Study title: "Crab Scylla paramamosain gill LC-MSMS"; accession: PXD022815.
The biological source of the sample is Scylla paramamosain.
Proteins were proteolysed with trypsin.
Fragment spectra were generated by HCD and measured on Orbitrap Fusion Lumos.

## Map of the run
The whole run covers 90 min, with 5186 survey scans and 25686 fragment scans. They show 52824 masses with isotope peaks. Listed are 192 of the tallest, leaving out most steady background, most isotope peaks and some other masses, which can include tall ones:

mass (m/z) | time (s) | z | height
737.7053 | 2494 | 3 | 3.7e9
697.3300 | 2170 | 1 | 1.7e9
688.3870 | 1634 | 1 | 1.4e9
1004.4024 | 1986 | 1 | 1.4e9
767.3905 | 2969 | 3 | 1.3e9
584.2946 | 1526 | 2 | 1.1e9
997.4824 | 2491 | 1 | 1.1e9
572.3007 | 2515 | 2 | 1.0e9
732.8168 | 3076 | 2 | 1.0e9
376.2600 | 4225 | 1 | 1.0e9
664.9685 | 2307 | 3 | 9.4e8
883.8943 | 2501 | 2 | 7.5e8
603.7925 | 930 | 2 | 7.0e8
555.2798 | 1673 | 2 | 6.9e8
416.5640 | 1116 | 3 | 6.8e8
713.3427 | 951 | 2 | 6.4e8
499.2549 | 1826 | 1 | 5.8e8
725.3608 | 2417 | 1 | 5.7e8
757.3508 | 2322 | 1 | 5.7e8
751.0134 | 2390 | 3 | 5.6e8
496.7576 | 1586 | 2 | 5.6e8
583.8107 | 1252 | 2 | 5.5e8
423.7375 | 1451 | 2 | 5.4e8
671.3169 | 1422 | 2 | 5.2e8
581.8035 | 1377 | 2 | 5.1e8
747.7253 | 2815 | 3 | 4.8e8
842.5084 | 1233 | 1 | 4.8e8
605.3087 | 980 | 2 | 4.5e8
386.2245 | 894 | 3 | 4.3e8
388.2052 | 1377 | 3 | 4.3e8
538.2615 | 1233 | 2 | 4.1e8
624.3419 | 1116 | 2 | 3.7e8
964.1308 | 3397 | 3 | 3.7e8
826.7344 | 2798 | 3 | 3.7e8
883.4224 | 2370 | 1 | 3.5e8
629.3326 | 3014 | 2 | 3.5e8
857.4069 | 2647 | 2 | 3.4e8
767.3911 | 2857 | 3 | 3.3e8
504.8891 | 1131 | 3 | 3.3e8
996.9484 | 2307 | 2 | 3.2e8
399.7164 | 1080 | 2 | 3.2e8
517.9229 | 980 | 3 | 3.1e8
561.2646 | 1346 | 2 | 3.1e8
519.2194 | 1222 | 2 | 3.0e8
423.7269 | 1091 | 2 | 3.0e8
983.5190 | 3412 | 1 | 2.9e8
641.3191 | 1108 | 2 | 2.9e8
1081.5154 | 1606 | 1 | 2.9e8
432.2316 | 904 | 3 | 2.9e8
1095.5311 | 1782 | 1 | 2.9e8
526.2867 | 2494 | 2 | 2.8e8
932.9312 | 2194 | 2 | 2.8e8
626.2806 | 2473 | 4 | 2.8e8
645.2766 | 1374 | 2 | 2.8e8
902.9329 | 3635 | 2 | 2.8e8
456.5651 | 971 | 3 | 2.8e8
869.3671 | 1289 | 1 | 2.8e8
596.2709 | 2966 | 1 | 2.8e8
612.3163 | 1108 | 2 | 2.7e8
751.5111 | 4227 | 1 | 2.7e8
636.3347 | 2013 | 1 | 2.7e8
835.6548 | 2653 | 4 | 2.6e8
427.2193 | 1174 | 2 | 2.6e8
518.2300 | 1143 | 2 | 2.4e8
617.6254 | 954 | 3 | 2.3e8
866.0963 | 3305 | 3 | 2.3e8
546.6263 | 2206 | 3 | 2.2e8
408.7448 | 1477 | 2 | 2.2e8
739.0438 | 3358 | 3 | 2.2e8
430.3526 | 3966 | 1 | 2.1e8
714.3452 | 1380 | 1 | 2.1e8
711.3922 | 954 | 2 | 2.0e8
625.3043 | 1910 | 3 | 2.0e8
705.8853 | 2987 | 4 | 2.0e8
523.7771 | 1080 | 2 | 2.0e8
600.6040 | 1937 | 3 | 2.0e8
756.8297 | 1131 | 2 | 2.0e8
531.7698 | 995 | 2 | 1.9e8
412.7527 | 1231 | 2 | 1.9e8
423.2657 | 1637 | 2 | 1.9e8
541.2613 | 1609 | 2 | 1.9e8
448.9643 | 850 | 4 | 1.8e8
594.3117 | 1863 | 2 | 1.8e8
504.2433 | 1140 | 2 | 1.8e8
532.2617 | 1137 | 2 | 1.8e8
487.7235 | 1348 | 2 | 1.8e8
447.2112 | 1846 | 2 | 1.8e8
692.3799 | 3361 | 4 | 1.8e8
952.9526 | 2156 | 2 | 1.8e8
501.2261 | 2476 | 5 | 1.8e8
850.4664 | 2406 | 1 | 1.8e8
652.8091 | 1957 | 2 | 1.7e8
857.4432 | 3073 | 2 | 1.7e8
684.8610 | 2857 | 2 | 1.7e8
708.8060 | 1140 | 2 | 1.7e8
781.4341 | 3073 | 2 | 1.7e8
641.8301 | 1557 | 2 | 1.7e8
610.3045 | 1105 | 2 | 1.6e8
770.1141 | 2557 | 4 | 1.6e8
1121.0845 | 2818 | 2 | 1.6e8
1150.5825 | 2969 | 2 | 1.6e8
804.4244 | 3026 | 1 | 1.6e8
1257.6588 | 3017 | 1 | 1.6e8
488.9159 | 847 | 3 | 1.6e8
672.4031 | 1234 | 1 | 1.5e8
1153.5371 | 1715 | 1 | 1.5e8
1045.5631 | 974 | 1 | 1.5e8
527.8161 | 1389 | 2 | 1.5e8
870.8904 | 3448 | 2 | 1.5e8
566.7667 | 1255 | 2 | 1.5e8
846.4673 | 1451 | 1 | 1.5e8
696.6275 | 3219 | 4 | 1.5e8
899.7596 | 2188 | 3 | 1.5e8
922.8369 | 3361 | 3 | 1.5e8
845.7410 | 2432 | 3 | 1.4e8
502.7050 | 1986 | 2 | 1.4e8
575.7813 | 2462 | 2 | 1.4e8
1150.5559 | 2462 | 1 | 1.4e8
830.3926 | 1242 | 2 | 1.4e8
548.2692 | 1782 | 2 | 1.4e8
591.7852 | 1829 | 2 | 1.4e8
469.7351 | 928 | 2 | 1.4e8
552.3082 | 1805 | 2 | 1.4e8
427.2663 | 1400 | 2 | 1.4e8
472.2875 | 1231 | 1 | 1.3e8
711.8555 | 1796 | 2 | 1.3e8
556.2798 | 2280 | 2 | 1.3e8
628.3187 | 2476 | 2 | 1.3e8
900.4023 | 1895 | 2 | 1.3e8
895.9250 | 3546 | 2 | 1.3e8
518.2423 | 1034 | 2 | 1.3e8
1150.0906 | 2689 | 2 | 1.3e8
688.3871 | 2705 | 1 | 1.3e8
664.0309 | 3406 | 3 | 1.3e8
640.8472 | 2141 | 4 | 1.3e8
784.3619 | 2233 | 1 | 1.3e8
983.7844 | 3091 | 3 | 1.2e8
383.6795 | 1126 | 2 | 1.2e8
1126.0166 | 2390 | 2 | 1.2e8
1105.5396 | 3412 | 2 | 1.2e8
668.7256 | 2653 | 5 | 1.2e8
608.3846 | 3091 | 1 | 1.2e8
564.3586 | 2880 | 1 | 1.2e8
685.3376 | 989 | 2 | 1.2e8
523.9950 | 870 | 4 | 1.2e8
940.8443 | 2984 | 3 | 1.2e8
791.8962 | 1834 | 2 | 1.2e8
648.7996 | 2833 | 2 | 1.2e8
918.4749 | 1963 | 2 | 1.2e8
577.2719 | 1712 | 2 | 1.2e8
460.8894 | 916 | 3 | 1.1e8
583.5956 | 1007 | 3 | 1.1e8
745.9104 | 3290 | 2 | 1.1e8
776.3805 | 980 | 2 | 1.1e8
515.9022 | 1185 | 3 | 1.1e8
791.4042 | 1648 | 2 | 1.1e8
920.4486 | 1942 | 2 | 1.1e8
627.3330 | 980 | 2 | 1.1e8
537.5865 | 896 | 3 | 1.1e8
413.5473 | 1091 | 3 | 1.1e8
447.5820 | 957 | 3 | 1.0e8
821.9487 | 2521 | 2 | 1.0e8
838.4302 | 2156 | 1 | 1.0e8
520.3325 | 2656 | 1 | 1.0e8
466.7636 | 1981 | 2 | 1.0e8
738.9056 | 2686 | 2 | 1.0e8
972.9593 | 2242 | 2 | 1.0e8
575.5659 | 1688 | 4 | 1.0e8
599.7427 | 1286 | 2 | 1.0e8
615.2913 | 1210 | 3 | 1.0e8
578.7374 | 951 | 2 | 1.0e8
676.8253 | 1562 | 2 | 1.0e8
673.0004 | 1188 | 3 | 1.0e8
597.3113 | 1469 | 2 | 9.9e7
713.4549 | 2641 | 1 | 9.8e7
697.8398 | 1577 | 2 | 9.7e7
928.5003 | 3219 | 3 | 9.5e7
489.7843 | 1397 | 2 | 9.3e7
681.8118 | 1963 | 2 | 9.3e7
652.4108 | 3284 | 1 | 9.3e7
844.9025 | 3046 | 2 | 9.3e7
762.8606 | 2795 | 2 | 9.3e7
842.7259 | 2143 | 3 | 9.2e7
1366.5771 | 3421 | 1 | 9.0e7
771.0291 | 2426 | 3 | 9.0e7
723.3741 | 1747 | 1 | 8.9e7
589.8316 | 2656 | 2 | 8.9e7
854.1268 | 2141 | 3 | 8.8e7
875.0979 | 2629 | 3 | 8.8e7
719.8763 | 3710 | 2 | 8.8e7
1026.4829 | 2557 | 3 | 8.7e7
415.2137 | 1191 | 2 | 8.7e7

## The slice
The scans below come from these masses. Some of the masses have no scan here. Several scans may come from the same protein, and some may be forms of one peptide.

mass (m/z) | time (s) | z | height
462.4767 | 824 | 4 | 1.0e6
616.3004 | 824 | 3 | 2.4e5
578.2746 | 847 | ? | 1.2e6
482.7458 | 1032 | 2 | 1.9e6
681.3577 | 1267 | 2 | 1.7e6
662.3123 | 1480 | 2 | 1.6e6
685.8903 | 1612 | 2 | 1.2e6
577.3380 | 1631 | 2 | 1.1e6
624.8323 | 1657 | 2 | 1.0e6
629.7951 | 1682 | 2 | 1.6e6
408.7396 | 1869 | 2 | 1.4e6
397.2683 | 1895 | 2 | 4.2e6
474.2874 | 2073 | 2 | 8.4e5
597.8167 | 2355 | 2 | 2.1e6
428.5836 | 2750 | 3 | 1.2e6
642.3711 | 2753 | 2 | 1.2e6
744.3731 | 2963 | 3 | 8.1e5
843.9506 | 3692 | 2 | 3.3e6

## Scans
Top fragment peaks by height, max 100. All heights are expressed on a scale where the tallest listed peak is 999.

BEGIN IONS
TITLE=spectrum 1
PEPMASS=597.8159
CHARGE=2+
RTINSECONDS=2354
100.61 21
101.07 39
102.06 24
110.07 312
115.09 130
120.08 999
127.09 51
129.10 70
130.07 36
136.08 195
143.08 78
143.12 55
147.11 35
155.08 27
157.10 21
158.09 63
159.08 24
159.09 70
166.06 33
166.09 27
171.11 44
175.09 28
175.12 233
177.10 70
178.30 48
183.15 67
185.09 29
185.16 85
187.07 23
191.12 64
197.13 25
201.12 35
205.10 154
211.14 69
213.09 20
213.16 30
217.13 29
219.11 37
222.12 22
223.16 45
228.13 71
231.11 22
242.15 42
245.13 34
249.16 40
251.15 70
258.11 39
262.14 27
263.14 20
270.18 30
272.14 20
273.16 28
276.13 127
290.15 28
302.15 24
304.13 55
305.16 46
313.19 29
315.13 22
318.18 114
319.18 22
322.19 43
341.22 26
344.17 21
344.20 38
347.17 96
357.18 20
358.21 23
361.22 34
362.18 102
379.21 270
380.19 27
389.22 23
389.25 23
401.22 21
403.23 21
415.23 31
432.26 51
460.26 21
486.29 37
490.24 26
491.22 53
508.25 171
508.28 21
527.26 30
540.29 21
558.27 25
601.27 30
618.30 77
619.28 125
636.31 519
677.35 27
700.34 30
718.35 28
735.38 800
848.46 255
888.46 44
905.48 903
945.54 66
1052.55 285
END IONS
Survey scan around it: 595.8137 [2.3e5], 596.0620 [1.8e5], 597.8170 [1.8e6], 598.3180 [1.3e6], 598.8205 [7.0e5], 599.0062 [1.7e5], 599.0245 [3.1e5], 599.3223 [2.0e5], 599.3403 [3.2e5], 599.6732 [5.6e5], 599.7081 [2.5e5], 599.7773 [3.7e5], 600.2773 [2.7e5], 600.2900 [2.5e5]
Candidates, best first:
1. AAFGLVQEGFR	firm, 99%
Protein: Succinate dehydrogenase [ubiquinone] flavoprotein subunit, mitochondrial (O3P69_009343, A0AAW0TBB0)
Interpreted peaks: 175.12 (y1), 322.19 (y2), 379.21 (y3), 508.25 (y4), 636.31 (y5), 735.38 (y6), 848.46 (y7), 905.48 (y8), 1052.55 (y9), 143.08 (b2), 290.15 (b3), 347.17 (b4), 460.26 (b5), 158.09 (y1-NH3), 305.16 (y2-NH3), 362.18 (y3-NH3), 490.24 (y4-H2O), 491.22 (y4-NH3), 618.30 (y5-H2O), 619.28 (y5-NH3), 718.35 (y6-NH3), 888.46 (y8-NH3), 272.14 (b3-H2O), 115.09 (a2), 319.18 (a4), 432.26 (a5), 143.12 (int. GL-CO), 159.08 (int. EG-CO), 171.11 (int. GL), 177.10 (int. FG-CO), 185.16 (int. LV-CO), 187.07 (int. EG), 191.12 (int. AF-CO), 205.10 (int. FG), 213.16 (int. LV), 219.11 (int. AF), 228.13 (int. VQ), 258.11 (int. QE), 270.18 (int. GLV), 276.13 (int. AFG), 315.13 (int. QEG), 318.18 (int. FGL), 341.22 (int. LVQ), 357.18 (int. VQE), 389.22 (int. AFGL), 101.07 (Imm-Q), 102.06 (Imm-E), 120.08 (Imm-F)

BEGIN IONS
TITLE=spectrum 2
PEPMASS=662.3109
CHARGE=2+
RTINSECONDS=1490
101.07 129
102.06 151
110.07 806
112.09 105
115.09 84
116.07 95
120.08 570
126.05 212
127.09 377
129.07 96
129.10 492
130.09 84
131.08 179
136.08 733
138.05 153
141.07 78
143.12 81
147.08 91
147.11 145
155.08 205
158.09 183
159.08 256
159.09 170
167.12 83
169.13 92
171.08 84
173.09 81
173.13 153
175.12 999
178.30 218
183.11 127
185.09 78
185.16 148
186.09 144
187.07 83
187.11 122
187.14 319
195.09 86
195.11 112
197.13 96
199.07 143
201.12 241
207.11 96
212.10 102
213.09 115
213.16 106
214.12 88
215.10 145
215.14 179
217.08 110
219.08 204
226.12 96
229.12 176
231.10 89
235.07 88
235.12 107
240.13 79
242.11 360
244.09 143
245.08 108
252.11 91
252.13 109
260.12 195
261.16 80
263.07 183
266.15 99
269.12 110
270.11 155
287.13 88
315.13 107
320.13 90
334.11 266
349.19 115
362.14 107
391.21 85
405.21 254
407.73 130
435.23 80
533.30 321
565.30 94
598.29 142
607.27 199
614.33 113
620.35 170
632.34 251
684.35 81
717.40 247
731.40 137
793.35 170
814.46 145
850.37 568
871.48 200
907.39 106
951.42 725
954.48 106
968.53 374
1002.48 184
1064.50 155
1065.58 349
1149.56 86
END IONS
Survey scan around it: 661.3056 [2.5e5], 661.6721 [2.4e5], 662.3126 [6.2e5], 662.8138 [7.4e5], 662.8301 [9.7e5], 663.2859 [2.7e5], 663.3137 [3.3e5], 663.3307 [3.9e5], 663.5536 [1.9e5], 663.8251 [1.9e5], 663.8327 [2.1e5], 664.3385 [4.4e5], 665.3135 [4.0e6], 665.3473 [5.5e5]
Candidates, best first:
1. SATLTGWSDTER	firm, 99%
Protein: Peptidase S1 domain-containing protein (O3P69_007128, A0AAW0V5M2)
Interpreted peaks: 175.12 (y1), 405.21 (y3), 607.27 (y5), 793.35 (y6), 850.37 (y7), 951.42 (y8), 1064.50 (y9), 159.08 (b2), 260.12 (b3), 158.09 (y1-NH3), 287.13 (y2-NH3), 141.07 (b2-H2O), 242.11 (b3-H2O), 131.08 (a2), 102.06 (Imm-E), 112.09 (Imm-R-NH3), 159.09 (Imm-W)

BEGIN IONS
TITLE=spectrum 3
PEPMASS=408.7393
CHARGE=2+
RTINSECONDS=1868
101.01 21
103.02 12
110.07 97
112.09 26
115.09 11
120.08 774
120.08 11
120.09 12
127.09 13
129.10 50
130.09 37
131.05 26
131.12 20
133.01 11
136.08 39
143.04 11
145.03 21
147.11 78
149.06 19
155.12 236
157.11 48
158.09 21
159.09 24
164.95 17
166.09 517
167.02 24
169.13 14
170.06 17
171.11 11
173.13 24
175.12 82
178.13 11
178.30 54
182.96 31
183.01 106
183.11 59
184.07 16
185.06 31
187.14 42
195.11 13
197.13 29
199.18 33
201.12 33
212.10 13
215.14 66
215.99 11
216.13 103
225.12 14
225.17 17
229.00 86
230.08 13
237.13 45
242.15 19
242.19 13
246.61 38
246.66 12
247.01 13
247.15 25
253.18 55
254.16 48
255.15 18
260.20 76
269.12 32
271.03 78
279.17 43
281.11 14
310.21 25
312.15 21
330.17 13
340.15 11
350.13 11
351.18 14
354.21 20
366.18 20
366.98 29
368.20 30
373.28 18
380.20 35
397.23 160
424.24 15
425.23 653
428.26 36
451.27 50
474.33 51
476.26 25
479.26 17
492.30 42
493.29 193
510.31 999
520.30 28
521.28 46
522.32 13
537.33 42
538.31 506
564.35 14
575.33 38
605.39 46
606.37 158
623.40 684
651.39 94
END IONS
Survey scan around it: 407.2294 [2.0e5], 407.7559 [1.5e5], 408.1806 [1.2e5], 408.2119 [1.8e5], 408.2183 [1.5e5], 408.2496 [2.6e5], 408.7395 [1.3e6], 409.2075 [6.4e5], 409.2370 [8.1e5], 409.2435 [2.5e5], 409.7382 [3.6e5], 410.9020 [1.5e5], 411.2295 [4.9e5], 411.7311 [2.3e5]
Candidates, best first:
1. RPNGLLF	good, 95%
Protein: Basement membrane-specific heparan sulfate proteoglycan core protein (O3P69_003490, A0AAW0UMJ9)
Interpreted peaks: 166.09 (y1), 279.17 (y2), 254.16 (b2), 368.20 (b3), 425.23 (b4), 538.31 (b5), 651.39 (b6), 237.13 (b2-NH3), 351.18 (b3-NH3), 520.30 (b5-H2O), 521.28 (b5-NH3), 397.23 (a4), 510.31 (a5), 623.40 (a6), 269.12 (int. PNG), 112.09 (Imm-R-NH3), 120.08 (Imm-F)

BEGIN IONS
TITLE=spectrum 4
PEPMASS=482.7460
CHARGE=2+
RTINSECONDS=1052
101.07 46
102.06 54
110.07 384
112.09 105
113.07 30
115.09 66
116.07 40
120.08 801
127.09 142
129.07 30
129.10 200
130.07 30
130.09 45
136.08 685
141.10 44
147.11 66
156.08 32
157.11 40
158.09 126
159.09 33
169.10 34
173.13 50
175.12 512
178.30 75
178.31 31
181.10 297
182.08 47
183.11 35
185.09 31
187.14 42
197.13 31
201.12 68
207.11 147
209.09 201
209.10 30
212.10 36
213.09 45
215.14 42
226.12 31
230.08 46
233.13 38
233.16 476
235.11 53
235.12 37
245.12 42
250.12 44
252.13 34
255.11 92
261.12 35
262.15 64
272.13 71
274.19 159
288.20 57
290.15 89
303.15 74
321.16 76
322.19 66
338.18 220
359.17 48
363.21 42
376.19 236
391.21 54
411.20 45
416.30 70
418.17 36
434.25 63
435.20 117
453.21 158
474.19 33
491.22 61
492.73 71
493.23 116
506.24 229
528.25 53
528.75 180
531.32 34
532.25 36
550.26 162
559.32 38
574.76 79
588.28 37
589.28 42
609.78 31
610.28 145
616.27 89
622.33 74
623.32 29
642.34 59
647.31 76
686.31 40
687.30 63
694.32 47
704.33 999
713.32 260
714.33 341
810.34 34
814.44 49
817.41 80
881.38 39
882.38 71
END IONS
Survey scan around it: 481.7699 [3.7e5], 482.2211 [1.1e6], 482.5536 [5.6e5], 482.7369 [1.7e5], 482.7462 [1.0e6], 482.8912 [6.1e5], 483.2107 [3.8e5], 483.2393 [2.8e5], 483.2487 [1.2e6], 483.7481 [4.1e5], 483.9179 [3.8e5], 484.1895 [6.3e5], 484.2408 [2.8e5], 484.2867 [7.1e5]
Candidates, best first:
1. FIGGVDNSR	firm, 99%
Protein: Basement membrane-specific heparan sulfate proteoglycan core protein (O3P69_003490, A0AAW0UMJ9)
Interpreted peaks: 175.12 (y1), 262.15 (y2), 376.19 (y3), 491.22 (y4), 647.31 (y6), 704.33 (y7), 817.41 (y8), 157.11 (y1-H2O), 158.09 (y1-NH3), 245.12 (y2-NH3), 359.17 (y3-NH3), 474.19 (y4-NH3), 687.30 (y7-NH3), 686.31 (b7-NH3), 233.16 (a2), 112.09 (Imm-R-NH3), 120.08 (Imm-F)

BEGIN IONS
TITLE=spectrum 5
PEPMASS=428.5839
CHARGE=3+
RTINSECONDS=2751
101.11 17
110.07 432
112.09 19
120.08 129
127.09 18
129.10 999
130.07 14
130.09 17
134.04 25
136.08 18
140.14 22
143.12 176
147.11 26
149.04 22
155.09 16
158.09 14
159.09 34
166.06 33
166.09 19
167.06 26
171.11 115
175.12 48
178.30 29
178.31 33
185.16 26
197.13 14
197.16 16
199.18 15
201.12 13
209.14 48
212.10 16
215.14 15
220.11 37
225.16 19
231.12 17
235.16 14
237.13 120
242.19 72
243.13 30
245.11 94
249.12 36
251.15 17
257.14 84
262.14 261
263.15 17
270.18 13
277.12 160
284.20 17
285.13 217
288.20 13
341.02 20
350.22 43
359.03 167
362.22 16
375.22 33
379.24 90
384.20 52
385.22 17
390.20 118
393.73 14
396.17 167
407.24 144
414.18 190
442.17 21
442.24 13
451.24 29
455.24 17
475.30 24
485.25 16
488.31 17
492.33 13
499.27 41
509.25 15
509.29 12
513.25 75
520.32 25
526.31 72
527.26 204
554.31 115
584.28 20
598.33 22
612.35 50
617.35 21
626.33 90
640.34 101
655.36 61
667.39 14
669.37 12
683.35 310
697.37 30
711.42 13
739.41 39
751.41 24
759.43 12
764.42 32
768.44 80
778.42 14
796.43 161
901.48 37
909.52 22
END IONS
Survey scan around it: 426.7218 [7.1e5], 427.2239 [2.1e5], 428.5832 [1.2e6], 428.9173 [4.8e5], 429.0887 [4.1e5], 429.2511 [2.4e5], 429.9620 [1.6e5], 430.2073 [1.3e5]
Candidates, best first:
1. LGLVHFELLKD	firm, 99%
Protein: Uncharacterized protein (O3P69_018791, A0AAW0SSU9)
Interpreted peaks: 134.04 (y1), 262.14 (y2), 375.22 (y3), 488.31 (y4), 617.35 (y5), 764.42 (y6), 901.48 (y7), 451.24 (y7^2), 171.11 (b2), 284.20 (b3), 520.32 (b5), 667.39 (b6), 796.43 (b7), 909.52 (b8), 245.11 (y2-NH3), 442.24 (y7-H2O^2), 778.42 (b7-H2O), 143.12 (a2), 492.33 (a5), 768.44 (a7), 270.18 (int. GLV), 350.22 (int. LVH), 384.20 (int. VHF), 390.20 (int. FEL), 396.17 (int. HFE-H2O), 407.24 (int. GLVH), 414.18 (int. HFE), 513.25 (int. VHFE), 527.26 (int. HFEL), 101.11 (Imm-K), 110.07 (Imm-H), 120.08 (Imm-F)

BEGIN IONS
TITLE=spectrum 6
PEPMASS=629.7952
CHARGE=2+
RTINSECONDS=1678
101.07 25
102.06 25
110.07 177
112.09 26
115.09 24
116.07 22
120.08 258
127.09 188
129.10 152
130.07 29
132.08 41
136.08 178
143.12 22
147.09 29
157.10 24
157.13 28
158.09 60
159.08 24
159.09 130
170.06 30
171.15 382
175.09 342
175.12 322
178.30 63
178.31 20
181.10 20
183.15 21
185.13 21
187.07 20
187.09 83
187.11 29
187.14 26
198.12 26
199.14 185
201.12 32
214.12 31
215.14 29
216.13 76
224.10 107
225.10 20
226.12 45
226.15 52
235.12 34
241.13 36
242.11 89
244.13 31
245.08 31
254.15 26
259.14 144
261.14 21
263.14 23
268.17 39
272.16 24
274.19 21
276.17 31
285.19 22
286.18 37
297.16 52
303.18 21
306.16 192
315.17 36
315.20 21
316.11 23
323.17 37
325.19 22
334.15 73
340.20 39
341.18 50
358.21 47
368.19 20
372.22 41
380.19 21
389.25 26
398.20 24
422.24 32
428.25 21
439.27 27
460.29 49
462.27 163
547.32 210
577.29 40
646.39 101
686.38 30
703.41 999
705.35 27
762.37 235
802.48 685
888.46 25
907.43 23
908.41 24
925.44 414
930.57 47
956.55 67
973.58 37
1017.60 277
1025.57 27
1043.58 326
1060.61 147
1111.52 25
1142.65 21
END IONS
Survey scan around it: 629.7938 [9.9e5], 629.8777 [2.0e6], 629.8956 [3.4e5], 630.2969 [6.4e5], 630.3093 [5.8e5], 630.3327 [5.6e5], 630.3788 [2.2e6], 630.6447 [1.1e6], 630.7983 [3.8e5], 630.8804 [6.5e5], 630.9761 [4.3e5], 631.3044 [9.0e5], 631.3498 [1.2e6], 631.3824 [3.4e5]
Candidates, best first:
1. FWYGQDSTVR	firm, 99%
Protein: Basement membrane-specific heparan sulfate proteoglycan core protein (O3P69_003490, A0AAW0UMJ9)
Interpreted peaks: 175.12 (y1), 274.19 (y2), 462.27 (y4), 577.29 (y5), 705.35 (y6), 762.37 (y7), 925.44 (y8), 1111.52 (y9), 334.15 (b2), 158.09 (y1-NH3), 358.21 (y3-NH3), 907.43 (y8-H2O), 908.41 (y8-NH3), 306.16 (a2), 101.07 (Imm-Q), 112.09 (Imm-R-NH3), 120.08 (Imm-F), 136.08 (Imm-Y), 159.09 (Imm-W)

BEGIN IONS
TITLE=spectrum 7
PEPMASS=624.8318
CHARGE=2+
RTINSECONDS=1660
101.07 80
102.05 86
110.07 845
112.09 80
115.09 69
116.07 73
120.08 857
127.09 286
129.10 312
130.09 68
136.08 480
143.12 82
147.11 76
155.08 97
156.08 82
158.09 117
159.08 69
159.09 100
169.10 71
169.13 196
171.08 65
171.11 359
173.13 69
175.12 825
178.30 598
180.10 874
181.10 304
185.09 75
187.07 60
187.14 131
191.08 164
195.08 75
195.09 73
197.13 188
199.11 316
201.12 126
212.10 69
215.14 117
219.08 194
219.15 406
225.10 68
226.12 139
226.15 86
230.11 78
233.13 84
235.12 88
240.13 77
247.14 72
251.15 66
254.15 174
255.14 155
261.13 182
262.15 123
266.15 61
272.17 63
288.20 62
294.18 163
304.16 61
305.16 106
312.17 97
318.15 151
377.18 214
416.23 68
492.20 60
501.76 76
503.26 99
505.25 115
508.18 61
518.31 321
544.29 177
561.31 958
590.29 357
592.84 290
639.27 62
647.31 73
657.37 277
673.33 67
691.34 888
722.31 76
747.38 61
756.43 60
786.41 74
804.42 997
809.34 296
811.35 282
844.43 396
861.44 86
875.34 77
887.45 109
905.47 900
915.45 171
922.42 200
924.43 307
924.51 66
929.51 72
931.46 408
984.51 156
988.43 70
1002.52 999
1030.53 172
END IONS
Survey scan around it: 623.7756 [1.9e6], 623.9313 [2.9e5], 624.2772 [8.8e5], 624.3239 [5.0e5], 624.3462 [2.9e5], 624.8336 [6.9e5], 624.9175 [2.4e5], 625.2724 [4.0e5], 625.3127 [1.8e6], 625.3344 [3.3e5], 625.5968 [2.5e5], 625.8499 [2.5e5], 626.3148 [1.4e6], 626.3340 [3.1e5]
Candidates, best first:
1. VFPTLTSSSGPR	firm, 99%
Protein: phospholipase D (O3P69_012226, A0AAW0TD05)
Interpreted peaks: 175.12 (y1), 272.17 (y2), 416.23 (y4), 503.26 (y5), 590.29 (y6), 691.34 (y7), 804.42 (y8), 905.47 (y9), 1002.52 (y10), 501.76 (y10^2), 247.14 (b2), 158.09 (y1-NH3), 255.14 (y2-NH3), 312.17 (y3-NH3), 673.33 (y7-H2O), 786.41 (y8-H2O), 887.45 (y9-H2O), 984.51 (y10-H2O), 219.15 (a2), 112.09 (Imm-R-NH3), 120.08 (Imm-F)

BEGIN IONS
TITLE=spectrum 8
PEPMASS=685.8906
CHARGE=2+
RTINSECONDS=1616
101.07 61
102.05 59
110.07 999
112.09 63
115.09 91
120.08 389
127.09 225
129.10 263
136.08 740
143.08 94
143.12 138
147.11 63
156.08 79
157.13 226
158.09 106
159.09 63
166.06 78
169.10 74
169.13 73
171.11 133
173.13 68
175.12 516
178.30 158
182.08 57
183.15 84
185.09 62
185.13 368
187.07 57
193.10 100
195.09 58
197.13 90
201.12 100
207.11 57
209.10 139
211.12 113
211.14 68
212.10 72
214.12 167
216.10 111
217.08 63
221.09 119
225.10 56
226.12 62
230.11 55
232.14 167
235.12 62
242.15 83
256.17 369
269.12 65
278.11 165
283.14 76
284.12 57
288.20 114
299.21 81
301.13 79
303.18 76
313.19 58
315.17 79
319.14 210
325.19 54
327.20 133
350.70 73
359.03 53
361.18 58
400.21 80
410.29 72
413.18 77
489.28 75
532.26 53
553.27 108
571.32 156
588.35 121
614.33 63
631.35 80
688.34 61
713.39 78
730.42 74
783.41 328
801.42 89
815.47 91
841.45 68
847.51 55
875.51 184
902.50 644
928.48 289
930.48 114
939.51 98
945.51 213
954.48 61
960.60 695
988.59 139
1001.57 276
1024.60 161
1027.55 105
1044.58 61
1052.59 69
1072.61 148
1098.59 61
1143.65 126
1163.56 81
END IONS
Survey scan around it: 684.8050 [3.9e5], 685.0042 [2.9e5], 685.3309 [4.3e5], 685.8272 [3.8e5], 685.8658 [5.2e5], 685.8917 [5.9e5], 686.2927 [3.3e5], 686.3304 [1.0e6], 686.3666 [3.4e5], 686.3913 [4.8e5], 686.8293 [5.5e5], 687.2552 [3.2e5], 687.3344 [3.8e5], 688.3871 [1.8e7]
Candidates, best first:
1. LAAAVSQVVK[Carbamyl]EGR	tentative, 40%
Protein: Protein kinase domain-containing protein (O3P69_016021, A0AAW0TAL7), if the peptide is right
Interpreted peaks: 175.12 (y1), 232.14 (y2), 361.18 (y3), 631.35 (y5), 730.42 (y6), 945.51 (y8), 1044.58 (y9), 185.13 (b2), 256.17 (b3), 327.20 (b4), 158.09 (y1-NH3), 614.33 (y5-NH3), 713.39 (y6-NH3), 841.45 (y7-NH3), 928.48 (y8-NH3), 1027.55 (y9-NH3), 1098.59 (y10-NH3), 157.13 (a2), 299.21 (a4), 214.12 (int. AAA), 242.15 (int. AAV), 313.19 (int. AAAV), 315.17 (int. VSQ), 101.07 (Imm-Q), 102.05 (Imm-E), 112.09 (Imm-R-NH3)

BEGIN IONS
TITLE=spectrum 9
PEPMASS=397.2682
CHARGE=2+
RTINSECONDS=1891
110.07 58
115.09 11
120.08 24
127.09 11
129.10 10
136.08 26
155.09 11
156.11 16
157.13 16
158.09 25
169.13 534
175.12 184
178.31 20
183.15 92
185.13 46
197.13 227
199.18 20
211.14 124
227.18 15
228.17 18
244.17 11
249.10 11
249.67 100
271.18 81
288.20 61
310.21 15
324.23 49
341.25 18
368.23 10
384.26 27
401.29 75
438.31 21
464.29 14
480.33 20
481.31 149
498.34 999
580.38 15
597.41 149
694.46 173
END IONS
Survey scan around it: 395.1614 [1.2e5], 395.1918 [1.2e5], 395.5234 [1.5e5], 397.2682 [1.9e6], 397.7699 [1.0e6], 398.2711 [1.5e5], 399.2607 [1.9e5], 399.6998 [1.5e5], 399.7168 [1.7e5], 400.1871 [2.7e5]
Candidates, best first:
1. VPVPLLR	firm, 99%
Protein: 40S ribosomal protein S7 (O3P69_019265, A0AAW0SW28)
Interpreted peaks: 175.12 (y1), 288.20 (y2), 401.29 (y3), 498.34 (y4), 249.67 (y4^2), 597.41 (y5), 694.46 (y6), 197.13 (b2), 158.09 (y1-NH3), 271.18 (y2-NH3), 384.26 (y3-NH3), 480.33 (y4-H2O), 481.31 (y4-NH3), 580.38 (y5-NH3), 169.13 (a2), 183.15 (int. PL-CO), 199.18 (int. LL-CO), 211.14 (int. PL), 227.18 (int. LL), 310.21 (int. VPL), 324.23 (int. PLL)

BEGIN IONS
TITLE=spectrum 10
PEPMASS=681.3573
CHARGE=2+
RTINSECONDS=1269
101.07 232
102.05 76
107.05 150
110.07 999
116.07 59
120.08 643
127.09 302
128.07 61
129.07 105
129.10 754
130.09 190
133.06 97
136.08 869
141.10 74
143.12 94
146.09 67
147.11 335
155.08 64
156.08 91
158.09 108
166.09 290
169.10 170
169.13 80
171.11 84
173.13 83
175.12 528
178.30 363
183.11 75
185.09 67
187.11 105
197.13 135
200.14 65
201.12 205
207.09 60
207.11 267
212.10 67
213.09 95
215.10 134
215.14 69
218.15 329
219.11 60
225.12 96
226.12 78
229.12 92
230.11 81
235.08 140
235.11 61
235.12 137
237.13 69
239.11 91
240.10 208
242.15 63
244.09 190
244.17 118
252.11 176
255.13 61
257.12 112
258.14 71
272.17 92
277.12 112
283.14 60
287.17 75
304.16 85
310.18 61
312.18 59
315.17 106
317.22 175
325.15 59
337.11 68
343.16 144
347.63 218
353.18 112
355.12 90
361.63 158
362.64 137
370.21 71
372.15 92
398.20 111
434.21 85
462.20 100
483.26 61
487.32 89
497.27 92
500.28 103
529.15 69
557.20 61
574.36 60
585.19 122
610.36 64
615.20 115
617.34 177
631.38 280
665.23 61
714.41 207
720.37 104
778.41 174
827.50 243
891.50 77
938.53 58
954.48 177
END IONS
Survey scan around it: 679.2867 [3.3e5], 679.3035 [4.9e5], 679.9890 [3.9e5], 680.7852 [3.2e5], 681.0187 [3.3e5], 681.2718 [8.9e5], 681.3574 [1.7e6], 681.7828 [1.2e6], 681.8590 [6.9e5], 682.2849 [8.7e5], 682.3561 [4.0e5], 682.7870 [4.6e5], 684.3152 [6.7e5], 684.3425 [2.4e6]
Candidates, best first:
1. VDQQLM[Oxidation]GSGLVAK	firm, 99%
Protein: Profilin (O3P69_006593, A0AAW0U484)
Interpreted peaks: 147.11 (y1), 218.15 (y2), 317.22 (y3), 487.32 (y5), 574.36 (y6), 631.38 (y7), 778.41 (y8), 891.50 (y9), 215.10 (b2), 343.16 (b3), 129.10 (y1-H2O), 130.09 (y1-NH3), 200.14 (y2-H2O), 201.12 (y2-NH3), 714.41 (y8-CH4SO), 827.50 (y9-CH4SO), 325.15 (b3-H2O), 187.11 (a2), 315.17 (a3), 101.07 (Imm-Q)

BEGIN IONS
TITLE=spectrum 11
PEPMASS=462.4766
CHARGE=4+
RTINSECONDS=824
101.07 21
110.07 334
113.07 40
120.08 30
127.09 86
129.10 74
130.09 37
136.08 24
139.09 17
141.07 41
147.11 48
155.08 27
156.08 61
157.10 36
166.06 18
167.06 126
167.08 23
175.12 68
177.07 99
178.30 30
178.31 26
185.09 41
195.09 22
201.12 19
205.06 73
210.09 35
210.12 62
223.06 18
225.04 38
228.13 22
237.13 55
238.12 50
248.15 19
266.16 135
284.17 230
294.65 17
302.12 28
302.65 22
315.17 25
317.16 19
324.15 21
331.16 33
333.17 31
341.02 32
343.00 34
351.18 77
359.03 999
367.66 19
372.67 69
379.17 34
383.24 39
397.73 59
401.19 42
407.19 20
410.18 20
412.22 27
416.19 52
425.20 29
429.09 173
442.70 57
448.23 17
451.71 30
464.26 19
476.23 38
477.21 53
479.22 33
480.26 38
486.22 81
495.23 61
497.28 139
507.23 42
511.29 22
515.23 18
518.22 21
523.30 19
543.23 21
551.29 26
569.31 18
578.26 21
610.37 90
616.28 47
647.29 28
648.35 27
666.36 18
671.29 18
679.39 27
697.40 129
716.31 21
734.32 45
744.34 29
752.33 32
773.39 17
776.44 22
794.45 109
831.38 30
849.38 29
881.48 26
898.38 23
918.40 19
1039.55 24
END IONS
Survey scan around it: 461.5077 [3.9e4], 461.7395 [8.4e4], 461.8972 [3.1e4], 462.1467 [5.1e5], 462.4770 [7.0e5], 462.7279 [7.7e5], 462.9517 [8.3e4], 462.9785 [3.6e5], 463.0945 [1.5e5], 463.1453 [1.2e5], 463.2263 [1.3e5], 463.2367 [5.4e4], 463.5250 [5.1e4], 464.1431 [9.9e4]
Candidates, best first:
1. M[Oxidation]GPPSGHQGTSPSLNVHK	firm, 99%
Protein: Ras-related protein Rab-1A (O3P69_010286, A0AAW0TTV4)
Interpreted peaks: 147.11 (y1), 284.17 (y2), 383.24 (y3), 497.28 (y4), 610.37 (y5), 697.40 (y6), 794.45 (y7), 397.73 (y7^2), 881.48 (y8), 1039.55 (y10), 773.39 (y15^2), 205.06 (b2), 302.12 (b3), 129.10 (y1-H2O), 130.09 (y1-NH3), 266.16 (y2-H2O), 480.26 (y4-NH3), 679.39 (y6-H2O), 776.44 (y7-H2O), 141.07 (b2-CH4SO), 238.12 (b3-CH4SO), 479.22 (b6-CH4SO), 616.28 (b7-CH4SO), 744.34 (b8-CH4SO), 518.22 (b11-H2O^2), 177.07 (a2), 315.17 (int. SLN), 351.18 (int. NVH), 379.17 (int. PSGH), 410.18 (int. SGHQ), 412.22 (int. PSLN), 464.26 (int. LNVH), 476.23 (int. PPSGH), 507.23 (int. PSGHQ), 511.29 (int. PSLNV), 648.35 (int. PSLNVH), 101.07 (Imm-Q), 110.07 (Imm-H)

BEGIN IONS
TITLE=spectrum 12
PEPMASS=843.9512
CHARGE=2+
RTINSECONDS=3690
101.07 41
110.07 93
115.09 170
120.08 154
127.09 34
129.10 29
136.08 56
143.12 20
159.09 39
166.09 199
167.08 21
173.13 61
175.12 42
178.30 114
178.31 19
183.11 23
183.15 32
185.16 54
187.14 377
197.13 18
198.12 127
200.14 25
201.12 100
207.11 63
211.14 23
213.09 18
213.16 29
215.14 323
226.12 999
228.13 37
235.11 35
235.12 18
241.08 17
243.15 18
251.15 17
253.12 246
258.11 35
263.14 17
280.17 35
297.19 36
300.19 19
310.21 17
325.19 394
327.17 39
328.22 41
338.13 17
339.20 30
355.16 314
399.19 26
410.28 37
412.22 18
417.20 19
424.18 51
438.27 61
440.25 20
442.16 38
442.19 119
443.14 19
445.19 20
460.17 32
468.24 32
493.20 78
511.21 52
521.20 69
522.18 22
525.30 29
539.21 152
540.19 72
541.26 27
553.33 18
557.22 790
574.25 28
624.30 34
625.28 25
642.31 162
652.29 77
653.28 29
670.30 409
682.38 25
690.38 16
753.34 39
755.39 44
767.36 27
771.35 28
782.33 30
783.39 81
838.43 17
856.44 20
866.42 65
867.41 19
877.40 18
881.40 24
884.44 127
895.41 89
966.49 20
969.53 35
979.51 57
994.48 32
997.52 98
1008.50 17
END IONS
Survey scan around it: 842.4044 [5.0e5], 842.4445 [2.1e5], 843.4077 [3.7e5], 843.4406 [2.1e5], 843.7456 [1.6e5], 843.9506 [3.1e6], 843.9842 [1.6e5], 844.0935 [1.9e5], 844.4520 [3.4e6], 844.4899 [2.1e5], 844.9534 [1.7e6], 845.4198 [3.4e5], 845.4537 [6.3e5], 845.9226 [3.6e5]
Candidates, best first:
1. TLLPQESDIPQVISF	firm, 99%
Protein: Basement membrane-specific heparan sulfate proteoglycan core protein (O3P69_003490, A0AAW0UMJ9)
Interpreted peaks: 166.09 (y1), 253.12 (y2), 690.38 (y6), 215.14 (b2), 328.22 (b3), 553.33 (b5), 682.38 (b6), 884.44 (b8), 997.52 (b9), 235.11 (y2-H2O), 197.13 (b2-H2O), 310.21 (b3-H2O), 866.42 (b8-H2O), 867.41 (b8-NH3), 979.51 (b9-H2O), 187.14 (a2), 856.44 (a8), 969.53 (a9), 300.19 (int. VIS), 325.19 (int. PQV), 339.20 (int. LPQ), 355.16 (int. PQE), 438.27 (int. IPQV), 442.19 (int. PQES), 445.19 (int. ESDI), 460.17 (int. QESD), 468.24 (int. LPQE), 525.30 (int. PQVIS), 557.22 (int. PQESD), 670.30 (int. PQESDI), 101.07 (Imm-Q), 120.08 (Imm-F)

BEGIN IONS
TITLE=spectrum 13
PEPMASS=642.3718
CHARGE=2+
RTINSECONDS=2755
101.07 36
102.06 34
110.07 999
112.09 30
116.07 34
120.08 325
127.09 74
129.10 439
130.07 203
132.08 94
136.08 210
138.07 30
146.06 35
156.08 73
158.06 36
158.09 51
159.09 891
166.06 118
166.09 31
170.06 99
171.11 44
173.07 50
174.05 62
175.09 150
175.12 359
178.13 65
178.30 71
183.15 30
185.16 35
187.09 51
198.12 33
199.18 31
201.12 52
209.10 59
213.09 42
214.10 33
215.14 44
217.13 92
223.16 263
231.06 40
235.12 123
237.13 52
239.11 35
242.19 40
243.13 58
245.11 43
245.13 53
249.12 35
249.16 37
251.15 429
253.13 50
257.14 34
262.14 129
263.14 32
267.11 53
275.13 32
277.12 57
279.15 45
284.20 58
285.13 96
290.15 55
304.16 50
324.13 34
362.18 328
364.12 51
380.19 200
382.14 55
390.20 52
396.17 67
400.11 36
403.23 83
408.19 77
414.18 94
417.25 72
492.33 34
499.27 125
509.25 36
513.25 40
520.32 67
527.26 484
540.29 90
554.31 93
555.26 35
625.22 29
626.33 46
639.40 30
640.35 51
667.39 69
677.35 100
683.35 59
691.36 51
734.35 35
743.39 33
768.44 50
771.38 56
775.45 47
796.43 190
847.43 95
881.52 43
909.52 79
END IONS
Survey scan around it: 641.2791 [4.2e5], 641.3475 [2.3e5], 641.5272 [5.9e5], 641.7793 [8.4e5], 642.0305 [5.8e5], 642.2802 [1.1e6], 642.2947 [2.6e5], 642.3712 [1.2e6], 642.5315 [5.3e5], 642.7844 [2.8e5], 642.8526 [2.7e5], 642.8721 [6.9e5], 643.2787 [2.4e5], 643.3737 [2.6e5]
The same neutral mass as scan 5, in a different charge state and at about the same time. Recurring here: scan 5's b2, b3, b5, b6, b7, b8 and y2.
Candidates, best first:
1. LGLVHFELLKD	firm, 98%
Protein: Uncharacterized protein (O3P69_018791, A0AAW0SSU9)
Interpreted peaks: 262.14 (y2), 171.11 (b2), 284.20 (b3), 520.32 (b5), 667.39 (b6), 796.43 (b7), 909.52 (b8), 245.11 (y2-NH3), 492.33 (a5), 639.40 (a6), 768.44 (a7), 881.52 (a8), 102.06 (Imm-E), 110.07 (Imm-H), 120.08 (Imm-F)

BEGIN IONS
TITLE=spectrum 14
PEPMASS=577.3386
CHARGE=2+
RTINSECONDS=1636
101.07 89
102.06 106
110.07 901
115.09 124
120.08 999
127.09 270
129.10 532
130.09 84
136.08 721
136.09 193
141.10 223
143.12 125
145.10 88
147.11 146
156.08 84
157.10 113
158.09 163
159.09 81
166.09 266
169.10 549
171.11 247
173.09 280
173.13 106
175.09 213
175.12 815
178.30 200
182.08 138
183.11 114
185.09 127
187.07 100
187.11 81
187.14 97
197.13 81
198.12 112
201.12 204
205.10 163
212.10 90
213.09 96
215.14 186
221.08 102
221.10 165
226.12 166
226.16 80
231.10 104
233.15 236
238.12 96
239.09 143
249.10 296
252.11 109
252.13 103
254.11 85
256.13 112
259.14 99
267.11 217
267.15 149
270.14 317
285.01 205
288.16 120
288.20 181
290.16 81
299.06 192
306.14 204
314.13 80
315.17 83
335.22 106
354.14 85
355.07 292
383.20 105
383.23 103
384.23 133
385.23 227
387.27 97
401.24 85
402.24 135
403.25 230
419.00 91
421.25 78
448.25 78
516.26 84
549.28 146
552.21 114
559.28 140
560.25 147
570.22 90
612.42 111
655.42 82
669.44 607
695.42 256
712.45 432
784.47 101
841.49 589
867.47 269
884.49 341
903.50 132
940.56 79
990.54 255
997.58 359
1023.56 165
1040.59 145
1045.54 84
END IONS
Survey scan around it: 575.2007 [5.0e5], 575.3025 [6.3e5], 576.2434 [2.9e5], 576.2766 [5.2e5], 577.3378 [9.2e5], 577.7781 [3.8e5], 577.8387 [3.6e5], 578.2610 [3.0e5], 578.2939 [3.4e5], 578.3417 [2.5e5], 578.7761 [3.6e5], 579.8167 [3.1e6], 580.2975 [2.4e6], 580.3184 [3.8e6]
Candidates, best first: none found

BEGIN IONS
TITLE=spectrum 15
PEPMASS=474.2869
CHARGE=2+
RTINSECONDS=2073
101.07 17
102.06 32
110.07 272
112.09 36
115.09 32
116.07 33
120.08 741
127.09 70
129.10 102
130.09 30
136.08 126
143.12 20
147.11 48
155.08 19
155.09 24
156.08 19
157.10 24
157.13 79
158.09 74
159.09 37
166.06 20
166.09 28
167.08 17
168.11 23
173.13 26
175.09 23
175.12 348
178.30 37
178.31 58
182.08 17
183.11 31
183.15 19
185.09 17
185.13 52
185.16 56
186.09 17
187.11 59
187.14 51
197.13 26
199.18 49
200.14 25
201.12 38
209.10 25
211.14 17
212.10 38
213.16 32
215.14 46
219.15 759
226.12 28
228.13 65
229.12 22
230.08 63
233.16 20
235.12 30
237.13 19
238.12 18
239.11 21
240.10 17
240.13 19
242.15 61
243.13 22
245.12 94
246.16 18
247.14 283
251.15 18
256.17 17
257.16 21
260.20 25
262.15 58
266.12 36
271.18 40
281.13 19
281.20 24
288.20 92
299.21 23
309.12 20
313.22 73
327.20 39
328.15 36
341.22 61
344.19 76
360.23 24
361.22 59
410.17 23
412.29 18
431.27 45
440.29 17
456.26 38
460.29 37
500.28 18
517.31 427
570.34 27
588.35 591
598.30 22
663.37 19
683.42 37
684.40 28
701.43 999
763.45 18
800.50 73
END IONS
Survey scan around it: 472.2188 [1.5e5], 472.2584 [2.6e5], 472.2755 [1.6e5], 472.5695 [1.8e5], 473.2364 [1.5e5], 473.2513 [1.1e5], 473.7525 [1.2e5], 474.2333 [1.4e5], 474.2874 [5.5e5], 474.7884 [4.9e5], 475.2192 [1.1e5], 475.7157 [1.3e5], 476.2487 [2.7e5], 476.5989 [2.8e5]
Candidates, best first:
1. FVLAGVVSR	firm, 99%
Protein: a variant or close relative of Peptidase S1 domain-containing protein (O3P69_007128, A0AAW0V5M2)
Interpreted peaks: 175.12 (y1), 262.15 (y2), 361.22 (y3), 460.29 (y4), 517.31 (y5), 588.35 (y6), 701.43 (y7), 800.50 (y8), 247.14 (b2), 360.23 (b3), 158.09 (y1-NH3), 245.12 (y2-NH3), 344.19 (y3-NH3), 500.28 (y5-NH3), 570.34 (y6-H2O), 683.42 (y7-H2O), 684.40 (y7-NH3), 219.15 (a2), 129.10 (int. GV-CO), 157.10 (int. GV), 157.13 (int. LA-CO), 185.13 (int. LA), 185.16 (int. VL-CO), 187.11 (int. VS), 213.16 (int. VL), 228.13 (int. AGV), 242.15 (int. LAG), 256.17 (int. GVV), 327.20 (int. AGVV), 341.22 (int. VLAG), 112.09 (Imm-R-NH3), 120.08 (Imm-F)

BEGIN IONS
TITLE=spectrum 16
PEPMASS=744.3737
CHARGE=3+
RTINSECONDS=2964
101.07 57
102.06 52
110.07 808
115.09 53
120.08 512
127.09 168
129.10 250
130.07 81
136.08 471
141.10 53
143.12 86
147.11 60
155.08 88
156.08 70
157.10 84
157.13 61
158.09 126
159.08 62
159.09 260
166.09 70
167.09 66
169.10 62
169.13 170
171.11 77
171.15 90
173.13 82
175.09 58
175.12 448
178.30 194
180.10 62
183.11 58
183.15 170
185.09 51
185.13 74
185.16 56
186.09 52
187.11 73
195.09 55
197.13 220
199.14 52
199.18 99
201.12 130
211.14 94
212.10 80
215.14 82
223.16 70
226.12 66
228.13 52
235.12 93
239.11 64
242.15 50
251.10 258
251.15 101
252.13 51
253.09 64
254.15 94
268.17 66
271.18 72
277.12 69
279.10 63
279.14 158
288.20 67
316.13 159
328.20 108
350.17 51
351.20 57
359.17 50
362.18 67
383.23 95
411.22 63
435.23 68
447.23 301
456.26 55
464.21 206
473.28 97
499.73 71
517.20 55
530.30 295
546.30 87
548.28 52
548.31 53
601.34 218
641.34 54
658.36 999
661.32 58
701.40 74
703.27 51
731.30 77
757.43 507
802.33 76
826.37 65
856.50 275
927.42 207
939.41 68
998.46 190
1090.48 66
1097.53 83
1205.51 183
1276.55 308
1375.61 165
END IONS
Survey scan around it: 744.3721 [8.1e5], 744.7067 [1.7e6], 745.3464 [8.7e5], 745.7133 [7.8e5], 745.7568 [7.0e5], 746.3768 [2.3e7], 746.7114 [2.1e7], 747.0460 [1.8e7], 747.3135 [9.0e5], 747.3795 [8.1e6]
Candidates, best first:
1. DYPVVDHTYDAVVVGAGGAGLR	firm, 99%
Protein: Succinate dehydrogenase [ubiquinone] flavoprotein subunit, mitochondrial (O3P69_009343, A0AAW0TBB0)
Interpreted peaks: 175.12 (y1), 288.20 (y2), 473.28 (y5), 530.30 (y6), 601.34 (y7), 658.36 (y8), 757.43 (y9), 856.50 (y10), 279.10 (b2), 826.37 (b7), 927.42 (b8), 464.21 (b8^2), 1090.48 (b9), 1205.51 (b10), 1276.55 (b11), 1375.61 (b12), 158.09 (y1-NH3), 271.18 (y2-NH3), 328.20 (y3-NH3), 456.26 (y5-NH3), 641.34 (y8-NH3), 251.10 (a2), 129.10 (int. VG-CO), 143.12 (int. AV-CO), 157.10 (int. VG), 169.13 (int. PV-CO), 171.11 (int. AV), 171.15 (int. VV-CO), 186.09 (int. GAG), 197.13 (int. PV), 199.14 (int. VV), 228.13 (int. VGA), 239.11 (int. HT), 242.15 (int. AGL), 253.09 (int. DH), 411.22 (int. PVVD), 517.20 (int. DHTY), 548.28 (int. PVVDH), 110.07 (Imm-H), 136.08 (Imm-Y)

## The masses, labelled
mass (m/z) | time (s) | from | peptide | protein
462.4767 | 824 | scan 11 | M[Oxidation]GPPSGHQGTSPSLNVHK | Ras-related protein Rab-1A (A0AAW0TTV4)
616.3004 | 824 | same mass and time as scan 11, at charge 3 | M[Oxidation]GPPSGHQGTSPSLNVHK | Ras-related protein Rab-1A (A0AAW0TTV4)
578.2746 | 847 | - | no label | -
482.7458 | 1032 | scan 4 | FIGGVDNSR | Basement membrane-specific heparan sulfate proteoglycan core protein (A0AAW0UMJ9)
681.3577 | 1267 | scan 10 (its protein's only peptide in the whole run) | VDQQLM[Oxidation]GSGLVAK | Profilin (A0AAW0U484) (rests on one peptide)
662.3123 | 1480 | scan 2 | SATLTGWSDTER | Peptidase S1 domain-containing protein (A0AAW0V5M2)
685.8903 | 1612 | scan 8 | LAAAVSQVVK[Carbamyl]EGR (only a guess) | Protein kinase domain-containing protein (A0AAW0TAL7), if the peptide is right
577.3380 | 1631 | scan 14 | no label | -
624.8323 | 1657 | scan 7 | VFPTLTSSSGPR | phospholipase D (A0AAW0TD05)
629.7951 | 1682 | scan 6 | FWYGQDSTVR | Basement membrane-specific heparan sulfate proteoglycan core protein (A0AAW0UMJ9)
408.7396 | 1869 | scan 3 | RPNGLLF | Basement membrane-specific heparan sulfate proteoglycan core protein (A0AAW0UMJ9)
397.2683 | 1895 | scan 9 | VPVPLLR | 40S ribosomal protein S7 (A0AAW0SW28)
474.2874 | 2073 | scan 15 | FVLAGVVSR | a variant or close relative of Peptidase S1 domain-containing protein (A0AAW0V5M2)
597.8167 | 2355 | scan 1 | AAFGLVQEGFR | Succinate dehydrogenase [ubiquinone] flavoprotein subunit, mitochondrial (A0AAW0TBB0)
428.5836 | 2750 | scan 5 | LGLVHFELLKD | Uncharacterized protein (A0AAW0SSU9)
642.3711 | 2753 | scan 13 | LGLVHFELLKD | Uncharacterized protein (A0AAW0SSU9)
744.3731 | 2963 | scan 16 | DYPVVDHTYDAVVVGAGGAGLR | Succinate dehydrogenase [ubiquinone] flavoprotein subunit, mitochondrial (A0AAW0TBB0)
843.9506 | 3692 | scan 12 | TLLPQESDIPQVISF | Basement membrane-specific heparan sulfate proteoglycan core protein (A0AAW0UMJ9)

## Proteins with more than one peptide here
- Scans 1 and 16: 2 peptides of Succinate dehydrogenase [ubiquinone] flavoprotein subunit, mitochondrial (O3P69_009343, A0AAW0TBB0). These scans cover residues 57-89 of its 667 residues.
- Scans 2 and 15: 2 peptides of Peptidase S1 domain-containing protein (O3P69_007128, A0AAW0V5M2) or of its close relatives.
- Scans 3, 4, 6 and 12: 4 peptides of Basement membrane-specific heparan sulfate proteoglycan core protein (O3P69_003490, A0AAW0UMJ9). These scans cover residues 2403-2411, 2557-2571 and 2577-2592 of its 2735 residues.